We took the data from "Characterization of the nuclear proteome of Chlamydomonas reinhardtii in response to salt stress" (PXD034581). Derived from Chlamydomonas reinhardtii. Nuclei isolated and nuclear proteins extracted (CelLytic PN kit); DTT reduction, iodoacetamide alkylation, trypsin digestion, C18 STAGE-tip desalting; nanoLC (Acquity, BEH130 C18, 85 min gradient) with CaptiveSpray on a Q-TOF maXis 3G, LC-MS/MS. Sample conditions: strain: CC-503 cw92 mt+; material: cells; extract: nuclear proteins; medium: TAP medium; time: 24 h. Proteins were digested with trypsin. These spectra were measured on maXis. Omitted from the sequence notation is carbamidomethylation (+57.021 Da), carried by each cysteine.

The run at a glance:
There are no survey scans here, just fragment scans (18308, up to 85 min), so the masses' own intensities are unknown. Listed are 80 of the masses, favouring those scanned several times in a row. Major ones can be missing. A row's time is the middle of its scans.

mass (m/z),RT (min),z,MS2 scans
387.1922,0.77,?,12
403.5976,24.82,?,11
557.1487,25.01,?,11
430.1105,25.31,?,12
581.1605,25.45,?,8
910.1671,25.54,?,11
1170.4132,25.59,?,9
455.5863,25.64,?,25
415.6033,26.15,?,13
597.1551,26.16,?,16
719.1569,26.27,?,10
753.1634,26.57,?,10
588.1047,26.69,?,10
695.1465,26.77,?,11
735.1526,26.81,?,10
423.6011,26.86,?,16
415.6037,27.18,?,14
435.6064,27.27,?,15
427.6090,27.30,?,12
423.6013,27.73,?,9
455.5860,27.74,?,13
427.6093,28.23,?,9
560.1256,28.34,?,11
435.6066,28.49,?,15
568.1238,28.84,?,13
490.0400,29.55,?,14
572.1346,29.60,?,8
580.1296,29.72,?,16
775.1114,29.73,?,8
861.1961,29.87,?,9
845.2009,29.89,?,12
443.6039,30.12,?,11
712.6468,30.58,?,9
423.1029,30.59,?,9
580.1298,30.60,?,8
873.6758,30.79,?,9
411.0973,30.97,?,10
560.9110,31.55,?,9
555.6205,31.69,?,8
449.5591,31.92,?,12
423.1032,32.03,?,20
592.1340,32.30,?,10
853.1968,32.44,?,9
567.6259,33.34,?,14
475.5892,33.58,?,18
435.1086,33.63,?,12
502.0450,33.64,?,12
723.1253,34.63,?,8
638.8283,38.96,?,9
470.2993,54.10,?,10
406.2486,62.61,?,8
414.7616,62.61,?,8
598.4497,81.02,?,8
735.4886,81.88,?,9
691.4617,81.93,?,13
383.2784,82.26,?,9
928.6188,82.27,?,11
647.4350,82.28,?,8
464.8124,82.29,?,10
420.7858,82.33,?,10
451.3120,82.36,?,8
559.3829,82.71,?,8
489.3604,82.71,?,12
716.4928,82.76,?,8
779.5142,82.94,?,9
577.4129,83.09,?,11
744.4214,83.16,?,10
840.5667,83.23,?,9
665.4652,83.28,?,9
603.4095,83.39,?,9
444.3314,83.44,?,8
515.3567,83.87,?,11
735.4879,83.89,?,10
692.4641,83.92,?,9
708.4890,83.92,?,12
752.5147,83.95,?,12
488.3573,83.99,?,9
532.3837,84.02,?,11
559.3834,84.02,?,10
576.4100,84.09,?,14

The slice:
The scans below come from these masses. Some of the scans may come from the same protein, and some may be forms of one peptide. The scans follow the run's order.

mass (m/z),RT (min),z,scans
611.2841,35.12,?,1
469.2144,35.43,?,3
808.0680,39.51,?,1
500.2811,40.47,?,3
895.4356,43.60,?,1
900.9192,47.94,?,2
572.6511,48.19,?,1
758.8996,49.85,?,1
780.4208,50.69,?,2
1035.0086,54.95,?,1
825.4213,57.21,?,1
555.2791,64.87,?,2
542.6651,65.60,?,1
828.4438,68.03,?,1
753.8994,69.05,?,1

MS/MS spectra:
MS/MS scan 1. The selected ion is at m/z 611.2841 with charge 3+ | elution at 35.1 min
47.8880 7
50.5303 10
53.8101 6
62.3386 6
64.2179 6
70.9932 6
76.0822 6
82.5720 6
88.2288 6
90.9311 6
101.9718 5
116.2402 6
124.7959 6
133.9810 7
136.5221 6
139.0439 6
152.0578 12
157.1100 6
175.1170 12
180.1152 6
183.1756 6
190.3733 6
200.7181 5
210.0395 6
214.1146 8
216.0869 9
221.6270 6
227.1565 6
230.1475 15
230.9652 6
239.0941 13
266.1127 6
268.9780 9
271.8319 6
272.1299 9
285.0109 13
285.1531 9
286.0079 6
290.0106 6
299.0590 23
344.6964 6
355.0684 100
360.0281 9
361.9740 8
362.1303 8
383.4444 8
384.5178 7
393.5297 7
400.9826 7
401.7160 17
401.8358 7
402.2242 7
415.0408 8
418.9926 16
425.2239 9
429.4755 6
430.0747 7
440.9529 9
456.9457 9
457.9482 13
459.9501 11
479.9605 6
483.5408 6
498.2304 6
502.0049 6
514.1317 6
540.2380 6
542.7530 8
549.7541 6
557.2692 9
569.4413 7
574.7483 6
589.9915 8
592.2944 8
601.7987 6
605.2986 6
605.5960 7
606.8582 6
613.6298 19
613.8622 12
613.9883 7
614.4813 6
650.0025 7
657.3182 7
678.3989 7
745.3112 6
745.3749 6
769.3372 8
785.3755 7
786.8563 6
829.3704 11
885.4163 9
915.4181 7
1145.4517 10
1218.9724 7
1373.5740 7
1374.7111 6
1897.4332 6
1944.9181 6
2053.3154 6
Putative IDs:
1. RLEEEEEDDIDRQR: 0.90
Peak labels: {"175.1170": "y1", "230.1475": "y3 2+", "401.7160": "y6 2+", "657.3182": "b5", "915.4181": "b7", "1145.4517": "b9", "1373.5740": "b11", "829.3704": "b13 2+", "157.1100": "y1-H2O", "221.6270": "y3-NH3 2+", "557.2692": "y4-NH3", "785.3755": "y6-NH3", "769.3372": "b6-NH3"}

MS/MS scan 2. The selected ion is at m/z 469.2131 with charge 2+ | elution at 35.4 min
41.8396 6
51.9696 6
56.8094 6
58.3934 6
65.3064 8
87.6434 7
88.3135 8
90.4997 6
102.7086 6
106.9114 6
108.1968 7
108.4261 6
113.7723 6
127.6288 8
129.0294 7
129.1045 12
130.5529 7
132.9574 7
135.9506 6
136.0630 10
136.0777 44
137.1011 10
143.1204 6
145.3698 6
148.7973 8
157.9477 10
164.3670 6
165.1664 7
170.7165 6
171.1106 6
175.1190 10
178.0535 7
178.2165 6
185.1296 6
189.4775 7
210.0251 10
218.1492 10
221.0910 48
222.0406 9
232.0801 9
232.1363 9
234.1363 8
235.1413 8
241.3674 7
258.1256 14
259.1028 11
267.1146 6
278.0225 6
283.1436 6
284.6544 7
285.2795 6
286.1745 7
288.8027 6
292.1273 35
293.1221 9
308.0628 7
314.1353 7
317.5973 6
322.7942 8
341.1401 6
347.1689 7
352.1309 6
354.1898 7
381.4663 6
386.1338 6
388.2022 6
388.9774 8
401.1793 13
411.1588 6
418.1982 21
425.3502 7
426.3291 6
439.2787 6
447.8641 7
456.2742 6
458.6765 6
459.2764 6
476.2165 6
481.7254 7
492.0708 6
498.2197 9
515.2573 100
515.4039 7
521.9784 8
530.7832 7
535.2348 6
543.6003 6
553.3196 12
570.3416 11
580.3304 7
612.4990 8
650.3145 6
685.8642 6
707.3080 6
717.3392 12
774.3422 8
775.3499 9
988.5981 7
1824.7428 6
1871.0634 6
Putative IDs:
1. YGAMPGEGR: 0.99
Peak labels: {"175.1190": "y1", "232.1363": "y2", "418.1982": "y4", "515.2573": "y5", "717.3392": "y7", "774.3422": "y8", "221.0910": "b2", "292.1273": "b3", "401.1793": "y4-NH3", "498.2197": "y5-NH3", "136.0777": "Y immonium"}

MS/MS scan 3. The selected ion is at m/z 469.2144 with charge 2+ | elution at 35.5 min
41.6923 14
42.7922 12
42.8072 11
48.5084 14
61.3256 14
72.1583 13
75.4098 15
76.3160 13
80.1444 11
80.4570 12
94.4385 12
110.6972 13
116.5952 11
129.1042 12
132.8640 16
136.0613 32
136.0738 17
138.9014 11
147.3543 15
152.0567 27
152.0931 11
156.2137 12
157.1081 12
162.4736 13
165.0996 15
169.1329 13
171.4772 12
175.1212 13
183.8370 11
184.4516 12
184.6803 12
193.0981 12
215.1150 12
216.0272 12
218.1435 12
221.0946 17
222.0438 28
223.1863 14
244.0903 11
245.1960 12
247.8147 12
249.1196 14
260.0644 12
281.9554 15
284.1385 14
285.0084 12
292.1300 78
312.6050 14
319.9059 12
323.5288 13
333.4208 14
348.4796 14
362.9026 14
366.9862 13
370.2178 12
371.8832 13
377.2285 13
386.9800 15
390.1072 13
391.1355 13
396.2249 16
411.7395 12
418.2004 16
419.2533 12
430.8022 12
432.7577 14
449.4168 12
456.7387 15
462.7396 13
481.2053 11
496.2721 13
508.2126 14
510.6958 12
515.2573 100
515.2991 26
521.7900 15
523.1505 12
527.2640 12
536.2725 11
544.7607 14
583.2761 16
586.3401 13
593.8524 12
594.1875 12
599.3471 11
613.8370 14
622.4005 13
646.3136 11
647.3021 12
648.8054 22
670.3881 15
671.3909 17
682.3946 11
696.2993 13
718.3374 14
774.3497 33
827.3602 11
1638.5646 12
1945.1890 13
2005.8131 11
The same precursor as scan 2 and at about the same time. Shared peaks include scan 2's b2, b3, y1, y4, y5 and y8.
Putative IDs:
1. YGAMPGEGR: 0.99
Peak labels: {"175.1212": "y1", "418.2004": "y4", "515.2573": "y5", "774.3497": "y8", "221.0946": "b2", "292.1300": "b3", "157.1081": "y1-H2O", "215.1150": "y2-NH3", "193.0981": "a2", "136.0738": "Y immonium"}

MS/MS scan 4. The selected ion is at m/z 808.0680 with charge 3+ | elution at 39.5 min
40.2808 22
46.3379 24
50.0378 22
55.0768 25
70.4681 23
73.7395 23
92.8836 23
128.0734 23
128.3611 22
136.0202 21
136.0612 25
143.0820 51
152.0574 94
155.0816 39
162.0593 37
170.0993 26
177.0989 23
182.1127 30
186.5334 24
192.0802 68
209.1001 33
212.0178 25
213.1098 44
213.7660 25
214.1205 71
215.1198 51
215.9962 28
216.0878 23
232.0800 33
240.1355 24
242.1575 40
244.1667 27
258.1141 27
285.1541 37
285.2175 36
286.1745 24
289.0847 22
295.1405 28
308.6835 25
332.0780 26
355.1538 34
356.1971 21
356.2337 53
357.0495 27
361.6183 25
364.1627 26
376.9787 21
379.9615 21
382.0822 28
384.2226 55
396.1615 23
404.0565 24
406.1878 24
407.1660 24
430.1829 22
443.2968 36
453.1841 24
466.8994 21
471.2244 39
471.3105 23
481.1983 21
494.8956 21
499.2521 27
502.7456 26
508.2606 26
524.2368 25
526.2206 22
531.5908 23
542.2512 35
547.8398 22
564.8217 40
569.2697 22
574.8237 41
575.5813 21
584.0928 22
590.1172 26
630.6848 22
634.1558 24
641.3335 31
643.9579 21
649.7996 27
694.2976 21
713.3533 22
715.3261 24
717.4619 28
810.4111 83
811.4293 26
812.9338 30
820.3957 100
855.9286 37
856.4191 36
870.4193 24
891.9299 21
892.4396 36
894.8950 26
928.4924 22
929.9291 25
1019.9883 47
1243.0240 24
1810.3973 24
Putative IDs:
1. AAAAVADAAAPGGATDAAGQNAADKAPK: 0.90
Peak labels: {"244.1667": "y2", "443.2968": "y4", "820.3957": "y18 2+", "855.9286": "y19 2+", "1019.9883": "y23 2+", "143.0820": "b2", "214.1205": "b3", "285.1541": "b4", "384.2226": "b5", "641.3335": "b8"}

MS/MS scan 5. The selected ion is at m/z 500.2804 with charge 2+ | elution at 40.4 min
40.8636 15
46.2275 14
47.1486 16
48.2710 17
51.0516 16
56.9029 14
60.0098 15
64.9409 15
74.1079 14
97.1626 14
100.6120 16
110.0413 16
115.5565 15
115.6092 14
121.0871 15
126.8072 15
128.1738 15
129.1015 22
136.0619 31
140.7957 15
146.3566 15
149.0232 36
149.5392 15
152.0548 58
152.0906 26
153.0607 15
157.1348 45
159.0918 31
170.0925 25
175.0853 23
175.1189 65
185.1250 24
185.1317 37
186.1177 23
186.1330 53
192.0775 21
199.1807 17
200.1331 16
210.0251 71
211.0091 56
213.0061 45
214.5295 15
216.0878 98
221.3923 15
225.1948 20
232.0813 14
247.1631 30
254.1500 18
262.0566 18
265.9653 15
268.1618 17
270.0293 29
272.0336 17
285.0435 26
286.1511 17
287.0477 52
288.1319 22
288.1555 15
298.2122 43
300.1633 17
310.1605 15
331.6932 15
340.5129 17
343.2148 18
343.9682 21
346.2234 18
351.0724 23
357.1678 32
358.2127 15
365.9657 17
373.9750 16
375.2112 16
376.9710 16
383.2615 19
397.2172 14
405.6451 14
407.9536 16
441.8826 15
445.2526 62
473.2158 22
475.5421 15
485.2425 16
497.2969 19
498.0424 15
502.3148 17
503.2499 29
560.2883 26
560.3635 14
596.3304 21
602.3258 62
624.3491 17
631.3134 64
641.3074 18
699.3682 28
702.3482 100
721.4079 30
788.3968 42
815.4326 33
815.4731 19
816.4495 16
Putative IDs:
1. ALLAADQAAR: 0.99
Peak labels: {"175.1189": "y1", "445.2526": "y4", "560.2883": "y5", "631.3134": "y6", "702.3482": "y7", "815.4326": "y8", "185.1317": "b2", "298.2122": "b3", "300.1633": "y3-NH3", "157.1348": "a2"}

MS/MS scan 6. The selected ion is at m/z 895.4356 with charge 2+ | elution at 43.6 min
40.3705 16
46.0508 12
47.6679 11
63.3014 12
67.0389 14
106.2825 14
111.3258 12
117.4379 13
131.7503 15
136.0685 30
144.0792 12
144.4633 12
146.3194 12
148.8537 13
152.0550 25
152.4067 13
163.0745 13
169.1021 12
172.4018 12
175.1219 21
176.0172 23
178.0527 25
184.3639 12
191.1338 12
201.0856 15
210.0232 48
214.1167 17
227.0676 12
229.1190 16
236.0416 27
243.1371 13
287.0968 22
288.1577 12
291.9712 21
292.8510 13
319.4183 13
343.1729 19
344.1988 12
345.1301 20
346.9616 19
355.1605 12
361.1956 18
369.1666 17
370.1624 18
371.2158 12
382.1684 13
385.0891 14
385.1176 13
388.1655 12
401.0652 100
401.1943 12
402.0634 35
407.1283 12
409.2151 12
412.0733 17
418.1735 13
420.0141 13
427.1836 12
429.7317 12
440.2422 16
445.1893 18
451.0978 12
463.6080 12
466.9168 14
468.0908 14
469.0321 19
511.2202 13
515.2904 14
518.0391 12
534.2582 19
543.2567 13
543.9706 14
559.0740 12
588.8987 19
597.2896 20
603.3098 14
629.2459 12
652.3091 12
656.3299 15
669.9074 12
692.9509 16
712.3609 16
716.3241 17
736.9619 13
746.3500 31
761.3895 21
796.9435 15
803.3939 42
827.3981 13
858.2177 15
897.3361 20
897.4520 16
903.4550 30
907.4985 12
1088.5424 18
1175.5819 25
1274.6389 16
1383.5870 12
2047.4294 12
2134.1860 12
Putative IDs:
1. ESVEAVSGQAAGAVNSSAR: 0.90
Peak labels: {"175.1219": "y1", "534.2582": "y5", "761.3895": "y8", "903.4550": "y10", "1088.5424": "y12", "1175.5819": "y13", "1274.6389": "y14", "445.1893": "b4", "427.1836": "b4-H2O", "597.2896": "b6-H2O", "288.1577": "a3"}

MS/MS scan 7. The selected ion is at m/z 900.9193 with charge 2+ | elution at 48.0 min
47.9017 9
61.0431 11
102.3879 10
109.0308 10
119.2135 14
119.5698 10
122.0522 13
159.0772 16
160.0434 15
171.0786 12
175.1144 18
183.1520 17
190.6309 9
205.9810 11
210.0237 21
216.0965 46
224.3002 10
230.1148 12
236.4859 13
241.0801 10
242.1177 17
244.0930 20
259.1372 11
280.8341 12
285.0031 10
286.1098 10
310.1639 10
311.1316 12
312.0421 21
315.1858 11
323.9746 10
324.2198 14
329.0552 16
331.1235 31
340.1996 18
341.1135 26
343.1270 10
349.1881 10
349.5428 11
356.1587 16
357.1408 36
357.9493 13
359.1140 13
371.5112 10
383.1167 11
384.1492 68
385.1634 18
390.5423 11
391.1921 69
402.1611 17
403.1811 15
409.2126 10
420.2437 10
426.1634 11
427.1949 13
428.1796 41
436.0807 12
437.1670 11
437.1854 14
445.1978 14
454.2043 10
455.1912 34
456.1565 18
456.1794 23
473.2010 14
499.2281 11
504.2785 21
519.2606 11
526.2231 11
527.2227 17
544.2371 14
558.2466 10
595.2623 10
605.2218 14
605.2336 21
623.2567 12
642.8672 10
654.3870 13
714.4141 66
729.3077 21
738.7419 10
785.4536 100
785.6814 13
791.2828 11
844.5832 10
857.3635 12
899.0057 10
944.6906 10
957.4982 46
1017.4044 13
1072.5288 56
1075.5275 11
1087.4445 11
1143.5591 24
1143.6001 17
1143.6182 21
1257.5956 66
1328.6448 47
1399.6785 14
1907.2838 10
Putative IDs:
1. SGADAAANADGDAPLLSER: 0.99
Peak labels: {"391.1921": "y3", "504.2785": "y4", "714.4141": "y6", "785.4536": "y7", "957.4982": "y9", "1072.5288": "y10", "1143.5591": "y11", "1257.5956": "y12", "1328.6448": "y13", "1399.6785": "y14", "216.0965": "b3", "331.1235": "b4", "402.1611": "b5", "473.2010": "b6", "544.2371": "b7", "729.3077": "b9", "1087.4445": "b13", "384.1492": "b5-H2O", "455.1912": "b6-H2O", "526.2231": "b7-H2O", "244.0930": "int. GAD"}

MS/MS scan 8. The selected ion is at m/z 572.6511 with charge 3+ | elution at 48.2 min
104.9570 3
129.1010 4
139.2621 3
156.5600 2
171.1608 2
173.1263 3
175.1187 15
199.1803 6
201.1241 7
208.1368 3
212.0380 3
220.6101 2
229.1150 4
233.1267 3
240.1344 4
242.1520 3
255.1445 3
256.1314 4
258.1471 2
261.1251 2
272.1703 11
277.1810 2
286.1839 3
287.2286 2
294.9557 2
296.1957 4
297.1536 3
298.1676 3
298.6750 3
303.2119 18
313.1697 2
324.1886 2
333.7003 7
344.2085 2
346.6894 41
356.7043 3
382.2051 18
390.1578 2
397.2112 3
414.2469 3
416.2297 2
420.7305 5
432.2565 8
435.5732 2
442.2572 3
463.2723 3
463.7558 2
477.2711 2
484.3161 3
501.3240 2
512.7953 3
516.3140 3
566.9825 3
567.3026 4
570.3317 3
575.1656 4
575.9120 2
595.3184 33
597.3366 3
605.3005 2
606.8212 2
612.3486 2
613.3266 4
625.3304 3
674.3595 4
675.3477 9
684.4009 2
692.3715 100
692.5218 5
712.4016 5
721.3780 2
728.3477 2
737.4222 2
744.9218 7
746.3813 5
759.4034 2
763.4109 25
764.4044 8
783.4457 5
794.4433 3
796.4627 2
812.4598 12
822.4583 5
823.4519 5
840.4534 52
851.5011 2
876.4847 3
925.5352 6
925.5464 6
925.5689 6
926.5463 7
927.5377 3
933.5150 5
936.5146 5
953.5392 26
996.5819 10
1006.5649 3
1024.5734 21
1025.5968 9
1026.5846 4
Putative IDs:
1. EVIRDVAGLAPYEKR: 0.99
Peak labels: {"175.1187": "y1", "303.2119": "y2", "432.2565": "y3", "595.3184": "y4", "298.1676": "y4 2+", "692.3715": "y5", "346.6894": "y5 2+", "763.4109": "y6", "382.2051": "y6 2+", "876.4847": "y7", "933.5150": "y8", "229.1150": "b2", "613.3266": "b5", "712.4016": "b6", "356.7043": "b6 2+", "783.4457": "b7", "840.4534": "b8", "420.7305": "b8 2+", "953.5392": "b9", "477.2711": "b9 2+", "1024.5734": "b10", "512.7953": "b10 2+", "286.1839": "y2-NH3", "414.2469": "y3-H2O", "674.3595": "y5-H2O", "675.3477": "y5-NH3", "746.3813": "y6-NH3", "324.1886": "b3-H2O", "822.4583": "b8-H2O", "936.5146": "b9-NH3", "1006.5649": "b10-H2O", "201.1241": "a2", "684.4009": "a6", "812.4598": "a8", "925.5464": "a9", "996.5819": "a10", "566.9825": "precursor-NH3 3+", "233.1267": "int. PY-CO", "261.1251": "int. PY"}

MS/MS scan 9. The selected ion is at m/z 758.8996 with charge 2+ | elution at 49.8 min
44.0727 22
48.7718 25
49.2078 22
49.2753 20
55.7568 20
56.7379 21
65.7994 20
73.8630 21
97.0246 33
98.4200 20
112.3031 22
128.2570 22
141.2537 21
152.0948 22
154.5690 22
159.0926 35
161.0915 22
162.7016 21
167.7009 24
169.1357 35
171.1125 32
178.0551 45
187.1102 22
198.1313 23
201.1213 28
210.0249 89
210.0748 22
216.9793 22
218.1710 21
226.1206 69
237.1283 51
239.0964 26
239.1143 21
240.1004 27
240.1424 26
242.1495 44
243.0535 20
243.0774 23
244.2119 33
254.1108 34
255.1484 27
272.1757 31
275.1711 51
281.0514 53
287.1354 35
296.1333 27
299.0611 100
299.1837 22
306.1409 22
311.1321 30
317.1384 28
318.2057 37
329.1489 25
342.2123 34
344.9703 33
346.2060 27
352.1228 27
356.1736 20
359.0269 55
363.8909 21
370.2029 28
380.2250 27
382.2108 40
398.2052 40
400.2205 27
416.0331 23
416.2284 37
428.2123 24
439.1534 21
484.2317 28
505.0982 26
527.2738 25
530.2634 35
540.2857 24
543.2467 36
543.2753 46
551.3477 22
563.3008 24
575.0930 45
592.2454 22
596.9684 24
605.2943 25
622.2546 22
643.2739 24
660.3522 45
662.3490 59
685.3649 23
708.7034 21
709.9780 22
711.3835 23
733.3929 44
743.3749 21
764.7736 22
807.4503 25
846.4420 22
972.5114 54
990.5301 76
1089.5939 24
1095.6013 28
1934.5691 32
Putative IDs:
1. AAVADVSGLASSAAAGAK: 0.90
Peak labels: {"275.1711": "y3", "346.2060": "y4", "662.3490": "y8", "733.3929": "y9", "990.5301": "y12", "1089.5939": "y13", "242.1495": "b3", "428.2123": "b5", "527.2738": "b6", "201.1213": "y2-NH3", "400.2205": "y5-NH3", "972.5114": "y12-H2O"}

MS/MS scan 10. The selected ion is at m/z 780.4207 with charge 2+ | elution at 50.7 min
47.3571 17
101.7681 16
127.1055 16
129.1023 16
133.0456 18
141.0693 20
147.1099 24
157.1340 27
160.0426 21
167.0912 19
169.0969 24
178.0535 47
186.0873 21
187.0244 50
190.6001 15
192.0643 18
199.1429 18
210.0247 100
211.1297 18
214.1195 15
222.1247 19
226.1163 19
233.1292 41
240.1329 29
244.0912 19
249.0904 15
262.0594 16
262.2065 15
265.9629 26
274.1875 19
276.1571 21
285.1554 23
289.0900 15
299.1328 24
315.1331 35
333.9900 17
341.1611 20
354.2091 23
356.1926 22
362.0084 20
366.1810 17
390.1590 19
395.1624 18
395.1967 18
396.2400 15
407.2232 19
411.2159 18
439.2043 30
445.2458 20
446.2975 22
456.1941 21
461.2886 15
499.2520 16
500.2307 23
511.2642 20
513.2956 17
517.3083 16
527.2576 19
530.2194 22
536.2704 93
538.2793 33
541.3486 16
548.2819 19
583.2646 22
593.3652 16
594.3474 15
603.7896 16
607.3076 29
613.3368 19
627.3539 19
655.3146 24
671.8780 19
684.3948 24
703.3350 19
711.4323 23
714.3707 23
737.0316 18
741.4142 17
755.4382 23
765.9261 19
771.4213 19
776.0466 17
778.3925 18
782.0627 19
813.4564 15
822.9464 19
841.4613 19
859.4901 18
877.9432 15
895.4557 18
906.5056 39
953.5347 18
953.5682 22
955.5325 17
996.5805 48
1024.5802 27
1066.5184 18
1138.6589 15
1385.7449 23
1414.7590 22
Relative to scan 8, the neutral mass is about 156.10 Da lighter. Shared peaks include that scan's b5, b9 and b10. Shifted by that mass: scan 8's y2 to 147.1099 (y1 here), y3 to 276.1571 (y2 here), y5 to 536.2704 (y4 here), y6 to 607.3076 (y5 here).
Putative IDs:
1. EVIRDVAGLAPYEK: 0.90
Peak labels: {"147.1099": "y1", "276.1571": "y2", "536.2704": "y4", "607.3076": "y5", "613.3368": "b5", "953.5347": "b9", "1024.5802": "b10", "129.1023": "y1-H2O", "996.5805": "a10", "771.4213": "precursor-H2O 2+"}

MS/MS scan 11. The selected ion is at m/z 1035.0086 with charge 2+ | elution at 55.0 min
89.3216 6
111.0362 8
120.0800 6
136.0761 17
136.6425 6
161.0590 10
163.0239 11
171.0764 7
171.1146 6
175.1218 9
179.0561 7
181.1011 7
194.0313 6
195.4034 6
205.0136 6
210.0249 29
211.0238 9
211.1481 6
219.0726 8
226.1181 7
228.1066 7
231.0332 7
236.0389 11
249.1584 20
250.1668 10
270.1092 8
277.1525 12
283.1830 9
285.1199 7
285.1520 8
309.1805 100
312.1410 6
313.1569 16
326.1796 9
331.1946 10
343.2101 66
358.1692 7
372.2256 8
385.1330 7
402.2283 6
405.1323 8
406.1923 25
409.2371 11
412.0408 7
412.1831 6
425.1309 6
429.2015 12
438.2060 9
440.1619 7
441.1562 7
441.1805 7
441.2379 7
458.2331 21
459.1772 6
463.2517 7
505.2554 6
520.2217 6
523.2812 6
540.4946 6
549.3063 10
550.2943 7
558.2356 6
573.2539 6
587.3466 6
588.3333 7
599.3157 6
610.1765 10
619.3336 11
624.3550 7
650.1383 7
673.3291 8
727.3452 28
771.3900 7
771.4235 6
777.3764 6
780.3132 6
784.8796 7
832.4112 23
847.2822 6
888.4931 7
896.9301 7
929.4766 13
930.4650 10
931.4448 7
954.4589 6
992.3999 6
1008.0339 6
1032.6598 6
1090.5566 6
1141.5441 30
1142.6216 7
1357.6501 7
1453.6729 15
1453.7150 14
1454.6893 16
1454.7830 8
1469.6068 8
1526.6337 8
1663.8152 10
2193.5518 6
Putative IDs:
1. YIEPLPTNPDGTVVDDPAR: 0.99
Peak labels: {"175.1218": "y1", "343.2101": "y3", "458.2331": "y4", "573.2539": "y5", "771.3900": "y7", "929.4766": "y9", "1141.5441": "y11", "1453.6729": "y14", "727.3452": "y14 2+", "1663.8152": "y16", "832.4112": "y16 2+", "896.9301": "y17 2+", "277.1525": "b2", "406.1923": "b3", "326.1796": "y3-NH3", "249.1584": "a2", "523.2812": "int. PLPTN", "136.0761": "Y immonium"}

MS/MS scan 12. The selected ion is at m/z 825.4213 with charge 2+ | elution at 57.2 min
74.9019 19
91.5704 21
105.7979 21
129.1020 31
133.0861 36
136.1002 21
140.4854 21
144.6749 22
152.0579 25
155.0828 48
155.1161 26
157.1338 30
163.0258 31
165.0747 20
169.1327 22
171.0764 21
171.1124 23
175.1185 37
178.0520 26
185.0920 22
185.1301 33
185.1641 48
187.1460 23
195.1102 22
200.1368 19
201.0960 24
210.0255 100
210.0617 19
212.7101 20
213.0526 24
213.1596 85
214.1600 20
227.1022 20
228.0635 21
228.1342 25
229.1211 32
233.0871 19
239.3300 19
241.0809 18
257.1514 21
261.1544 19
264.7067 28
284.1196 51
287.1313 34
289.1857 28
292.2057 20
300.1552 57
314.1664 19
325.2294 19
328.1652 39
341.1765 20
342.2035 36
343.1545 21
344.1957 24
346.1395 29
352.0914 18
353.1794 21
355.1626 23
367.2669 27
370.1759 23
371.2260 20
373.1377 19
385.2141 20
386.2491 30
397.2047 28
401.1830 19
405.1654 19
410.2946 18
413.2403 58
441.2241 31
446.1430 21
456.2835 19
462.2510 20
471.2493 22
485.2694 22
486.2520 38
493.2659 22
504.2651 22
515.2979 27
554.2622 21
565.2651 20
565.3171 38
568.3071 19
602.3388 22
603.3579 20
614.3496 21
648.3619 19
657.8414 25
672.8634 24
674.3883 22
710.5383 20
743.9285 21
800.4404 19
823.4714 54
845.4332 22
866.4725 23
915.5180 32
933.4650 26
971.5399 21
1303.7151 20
Putative IDs: unidentified

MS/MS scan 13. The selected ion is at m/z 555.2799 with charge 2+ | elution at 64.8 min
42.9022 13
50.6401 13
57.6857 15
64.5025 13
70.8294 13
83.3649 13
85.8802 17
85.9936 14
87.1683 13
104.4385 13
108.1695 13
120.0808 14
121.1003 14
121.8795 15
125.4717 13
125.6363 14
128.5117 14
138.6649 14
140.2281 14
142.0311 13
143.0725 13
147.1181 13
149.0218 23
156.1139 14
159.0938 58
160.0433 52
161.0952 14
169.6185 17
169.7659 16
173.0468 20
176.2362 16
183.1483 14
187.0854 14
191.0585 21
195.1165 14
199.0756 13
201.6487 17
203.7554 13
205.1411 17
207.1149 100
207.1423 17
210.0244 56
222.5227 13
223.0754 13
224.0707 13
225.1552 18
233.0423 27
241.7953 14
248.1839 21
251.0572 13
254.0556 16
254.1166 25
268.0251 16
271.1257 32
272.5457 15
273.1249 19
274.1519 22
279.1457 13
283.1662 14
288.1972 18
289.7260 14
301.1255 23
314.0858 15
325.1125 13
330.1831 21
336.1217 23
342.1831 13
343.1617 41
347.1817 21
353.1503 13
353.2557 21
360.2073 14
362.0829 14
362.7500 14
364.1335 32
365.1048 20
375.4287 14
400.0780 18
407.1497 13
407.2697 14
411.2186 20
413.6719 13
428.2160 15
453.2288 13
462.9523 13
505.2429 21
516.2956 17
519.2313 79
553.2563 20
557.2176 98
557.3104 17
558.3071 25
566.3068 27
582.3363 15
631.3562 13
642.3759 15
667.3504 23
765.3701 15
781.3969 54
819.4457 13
Putative IDs:
1. AAWNTLFMR: 0.60
Peak labels: {"453.2288": "y3", "566.3068": "y4", "667.3504": "y5", "781.3969": "y6", "120.0808": "F immonium", "159.0938": "W immonium"}

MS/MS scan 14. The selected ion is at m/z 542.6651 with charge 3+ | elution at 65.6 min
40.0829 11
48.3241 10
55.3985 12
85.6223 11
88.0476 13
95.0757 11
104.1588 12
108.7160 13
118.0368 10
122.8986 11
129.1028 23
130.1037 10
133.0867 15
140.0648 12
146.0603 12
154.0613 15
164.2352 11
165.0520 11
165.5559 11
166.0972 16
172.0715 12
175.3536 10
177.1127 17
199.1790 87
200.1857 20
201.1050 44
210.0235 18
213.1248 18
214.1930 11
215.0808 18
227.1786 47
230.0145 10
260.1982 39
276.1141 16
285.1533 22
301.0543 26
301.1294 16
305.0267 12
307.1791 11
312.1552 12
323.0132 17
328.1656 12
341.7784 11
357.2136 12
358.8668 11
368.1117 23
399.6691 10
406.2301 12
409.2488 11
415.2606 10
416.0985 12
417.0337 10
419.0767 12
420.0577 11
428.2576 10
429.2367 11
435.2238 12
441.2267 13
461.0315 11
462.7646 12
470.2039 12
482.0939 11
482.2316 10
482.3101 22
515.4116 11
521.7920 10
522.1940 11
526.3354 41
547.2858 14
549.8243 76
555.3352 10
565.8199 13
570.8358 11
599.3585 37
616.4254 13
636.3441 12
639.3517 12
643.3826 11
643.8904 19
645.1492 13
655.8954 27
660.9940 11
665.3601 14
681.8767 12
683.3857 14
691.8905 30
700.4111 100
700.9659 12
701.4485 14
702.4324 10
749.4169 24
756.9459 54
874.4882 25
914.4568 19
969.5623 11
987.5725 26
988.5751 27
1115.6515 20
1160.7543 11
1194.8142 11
Putative IDs:
1. LLNGLKLDGSELLLK: 0.90
Peak labels: {"260.1982": "y2", "702.4324": "y6", "874.4882": "y8", "987.5725": "y9", "1115.6515": "y10", "643.3826": "y12 2+", "700.4111": "y13 2+", "756.9459": "y14 2+", "227.1786": "b2", "129.1028": "y1-H2O", "429.2367": "y8-NH3 2+", "969.5623": "y9-H2O", "549.8243": "y10-NH3 2+", "691.8905": "y13-NH3 2+", "199.1790": "a2", "285.1533": "int. LNG", "357.2136": "int. KLD", "988.5751": "y9 13C"}

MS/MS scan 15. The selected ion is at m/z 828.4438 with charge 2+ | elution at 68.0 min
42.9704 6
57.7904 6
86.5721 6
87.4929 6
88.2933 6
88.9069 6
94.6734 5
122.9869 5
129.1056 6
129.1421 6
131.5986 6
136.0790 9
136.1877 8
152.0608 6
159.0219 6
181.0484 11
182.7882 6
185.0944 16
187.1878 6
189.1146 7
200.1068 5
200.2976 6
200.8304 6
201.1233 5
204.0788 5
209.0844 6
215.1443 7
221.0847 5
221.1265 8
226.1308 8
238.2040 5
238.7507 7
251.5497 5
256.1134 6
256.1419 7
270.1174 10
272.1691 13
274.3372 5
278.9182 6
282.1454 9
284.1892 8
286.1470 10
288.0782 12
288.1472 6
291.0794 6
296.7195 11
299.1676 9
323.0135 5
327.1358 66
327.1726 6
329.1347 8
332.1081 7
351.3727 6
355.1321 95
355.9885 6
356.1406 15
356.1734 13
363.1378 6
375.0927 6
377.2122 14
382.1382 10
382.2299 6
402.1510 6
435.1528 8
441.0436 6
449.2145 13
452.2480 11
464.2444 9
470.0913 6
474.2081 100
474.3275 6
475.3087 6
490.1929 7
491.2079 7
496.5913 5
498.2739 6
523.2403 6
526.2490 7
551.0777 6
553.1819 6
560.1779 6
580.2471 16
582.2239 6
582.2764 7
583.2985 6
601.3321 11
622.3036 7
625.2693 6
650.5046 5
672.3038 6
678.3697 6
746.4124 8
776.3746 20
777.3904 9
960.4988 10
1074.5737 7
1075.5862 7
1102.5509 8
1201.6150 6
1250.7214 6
Putative IDs:
1. SPPSITLALPVMCAAK: 0.90
Peak labels: {"449.2145": "y4", "580.2471": "y5", "776.3746": "y7", "960.4988": "y9", "185.0944": "b2", "282.1454": "b3", "583.2985": "b6", "201.1233": "y2-NH3", "464.2444": "b5-H2O", "678.3697": "b7-H2O"}

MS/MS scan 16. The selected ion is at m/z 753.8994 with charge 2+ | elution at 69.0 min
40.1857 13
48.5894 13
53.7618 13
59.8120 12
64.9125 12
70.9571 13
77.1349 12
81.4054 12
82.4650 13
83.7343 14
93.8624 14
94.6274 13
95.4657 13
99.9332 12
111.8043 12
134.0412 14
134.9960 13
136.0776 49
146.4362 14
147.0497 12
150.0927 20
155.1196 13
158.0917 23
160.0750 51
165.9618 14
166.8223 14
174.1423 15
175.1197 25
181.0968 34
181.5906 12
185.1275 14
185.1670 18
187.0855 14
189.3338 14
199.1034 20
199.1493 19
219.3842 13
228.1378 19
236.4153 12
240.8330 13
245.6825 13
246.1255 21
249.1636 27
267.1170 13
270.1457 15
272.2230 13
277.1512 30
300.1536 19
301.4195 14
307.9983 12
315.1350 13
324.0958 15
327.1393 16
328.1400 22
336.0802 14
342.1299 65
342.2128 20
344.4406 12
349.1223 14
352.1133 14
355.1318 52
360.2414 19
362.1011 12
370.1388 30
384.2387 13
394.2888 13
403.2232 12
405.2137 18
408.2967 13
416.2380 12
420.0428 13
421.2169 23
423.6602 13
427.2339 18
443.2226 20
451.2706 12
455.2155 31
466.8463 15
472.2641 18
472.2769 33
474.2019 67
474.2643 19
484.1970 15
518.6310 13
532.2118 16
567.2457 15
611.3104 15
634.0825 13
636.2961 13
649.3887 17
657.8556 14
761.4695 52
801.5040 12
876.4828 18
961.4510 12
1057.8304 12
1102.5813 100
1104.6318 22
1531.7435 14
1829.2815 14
Putative IDs:
1. YLQPEDLAAFAIR: 0.90
Peak labels: {"175.1197": "y1", "761.4695": "y7", "876.4828": "y8", "1102.5813": "y10", "277.1512": "b2", "405.2137": "b3", "158.0917": "y1-NH3", "342.2128": "y3-NH3", "249.1636": "a2", "136.0776": "Y immonium"}

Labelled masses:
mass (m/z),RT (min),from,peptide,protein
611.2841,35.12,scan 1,RLEEEEEDDIDRQR,PWI domain-containing protein (A0A2K3DHN1)
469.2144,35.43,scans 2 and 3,YGAMPGEGR,RNA cytidine acetyltransferase (A0A2K3DYI2)
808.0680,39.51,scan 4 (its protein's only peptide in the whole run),AAAAVADAAAPGGATDAAGQNAADKAPK,RNA exonuclease 4 (A0A2K3D8M9) (rests on one peptide)
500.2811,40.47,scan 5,ALLAADQAAR,Glucosamine/galactosamine-6-phosphate isomerase domain-containing protein (A0A2K3DH97)
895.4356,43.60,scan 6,ESVEAVSGQAAGAVNSSAR,Uncharacterized protein (A0A2K3DMT2)
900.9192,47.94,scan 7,SGADAAANADGDAPLLSER,RNA cytidine acetyltransferase (A0A2K3DYI2)
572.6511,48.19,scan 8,EVIRDVAGLAPYEKR,60S ribosomal protein L36 (A8JHU2)
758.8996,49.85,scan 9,AAVADVSGLASSAAAGAK,Uncharacterized protein (A0A2K3DMT2)
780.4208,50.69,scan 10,EVIRDVAGLAPYEK,60S ribosomal protein L36 (A8JHU2)
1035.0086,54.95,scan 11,YIEPLPTNPDGTVVDDPAR,RNA cytidine acetyltransferase (A0A2K3DYI2)
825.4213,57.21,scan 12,unknown,-
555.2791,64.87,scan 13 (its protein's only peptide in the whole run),AAWNTLFMR (uncertain),"RRM domain-containing protein (A0A2K3CUS5), if the peptide is right (rests on one peptide)"
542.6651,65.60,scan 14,LLNGLKLDGSELLLK,PWI domain-containing protein (A0A2K3DHN1)
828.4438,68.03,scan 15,SPPSITLALPVMCAAK,Glucosamine/galactosamine-6-phosphate isomerase domain-containing protein (A0A2K3DH97)
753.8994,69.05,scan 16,YLQPEDLAAFAIR,RNA cytidine acetyltransferase (A0A2K3DYI2)

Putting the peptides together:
- Scans 1 and 14: 2 peptides of PWI domain-containing protein (CHLRE_08g375084v5, A0A2K3DHN1). These scans cover residues 149-163 and 438-451 of its 761 residues.
- Scans 2, 3, 7, 11 and 16: 4 peptides of RNA cytidine acetyltransferase (CHLRE_03g192850v5, A0A2K3DYI2). These scans cover residues 214-232, 703-721, 997-1009 and 1078-1086 of its 1093 residues.
- Scans 5 and 15: 2 peptides of Glucosamine/galactosamine-6-phosphate isomerase domain-containing protein (CHLRE_08g370650v5, A0A2K3DH97). These scans cover residues 255-270 and 334-343 of its 345 residues.
- Scans 6 and 9: 2 peptides of Uncharacterized protein (CHLRE_06g263250v5, A0A2K3DMT2). These scans cover residues 57-93 of its 3721 residues.
- Scans 8 and 10: 2 peptides of 60S ribosomal protein L36 (CHLRE_12g484050v5, A8JHU2). These scans cover residues 41-55 of its 98 residues.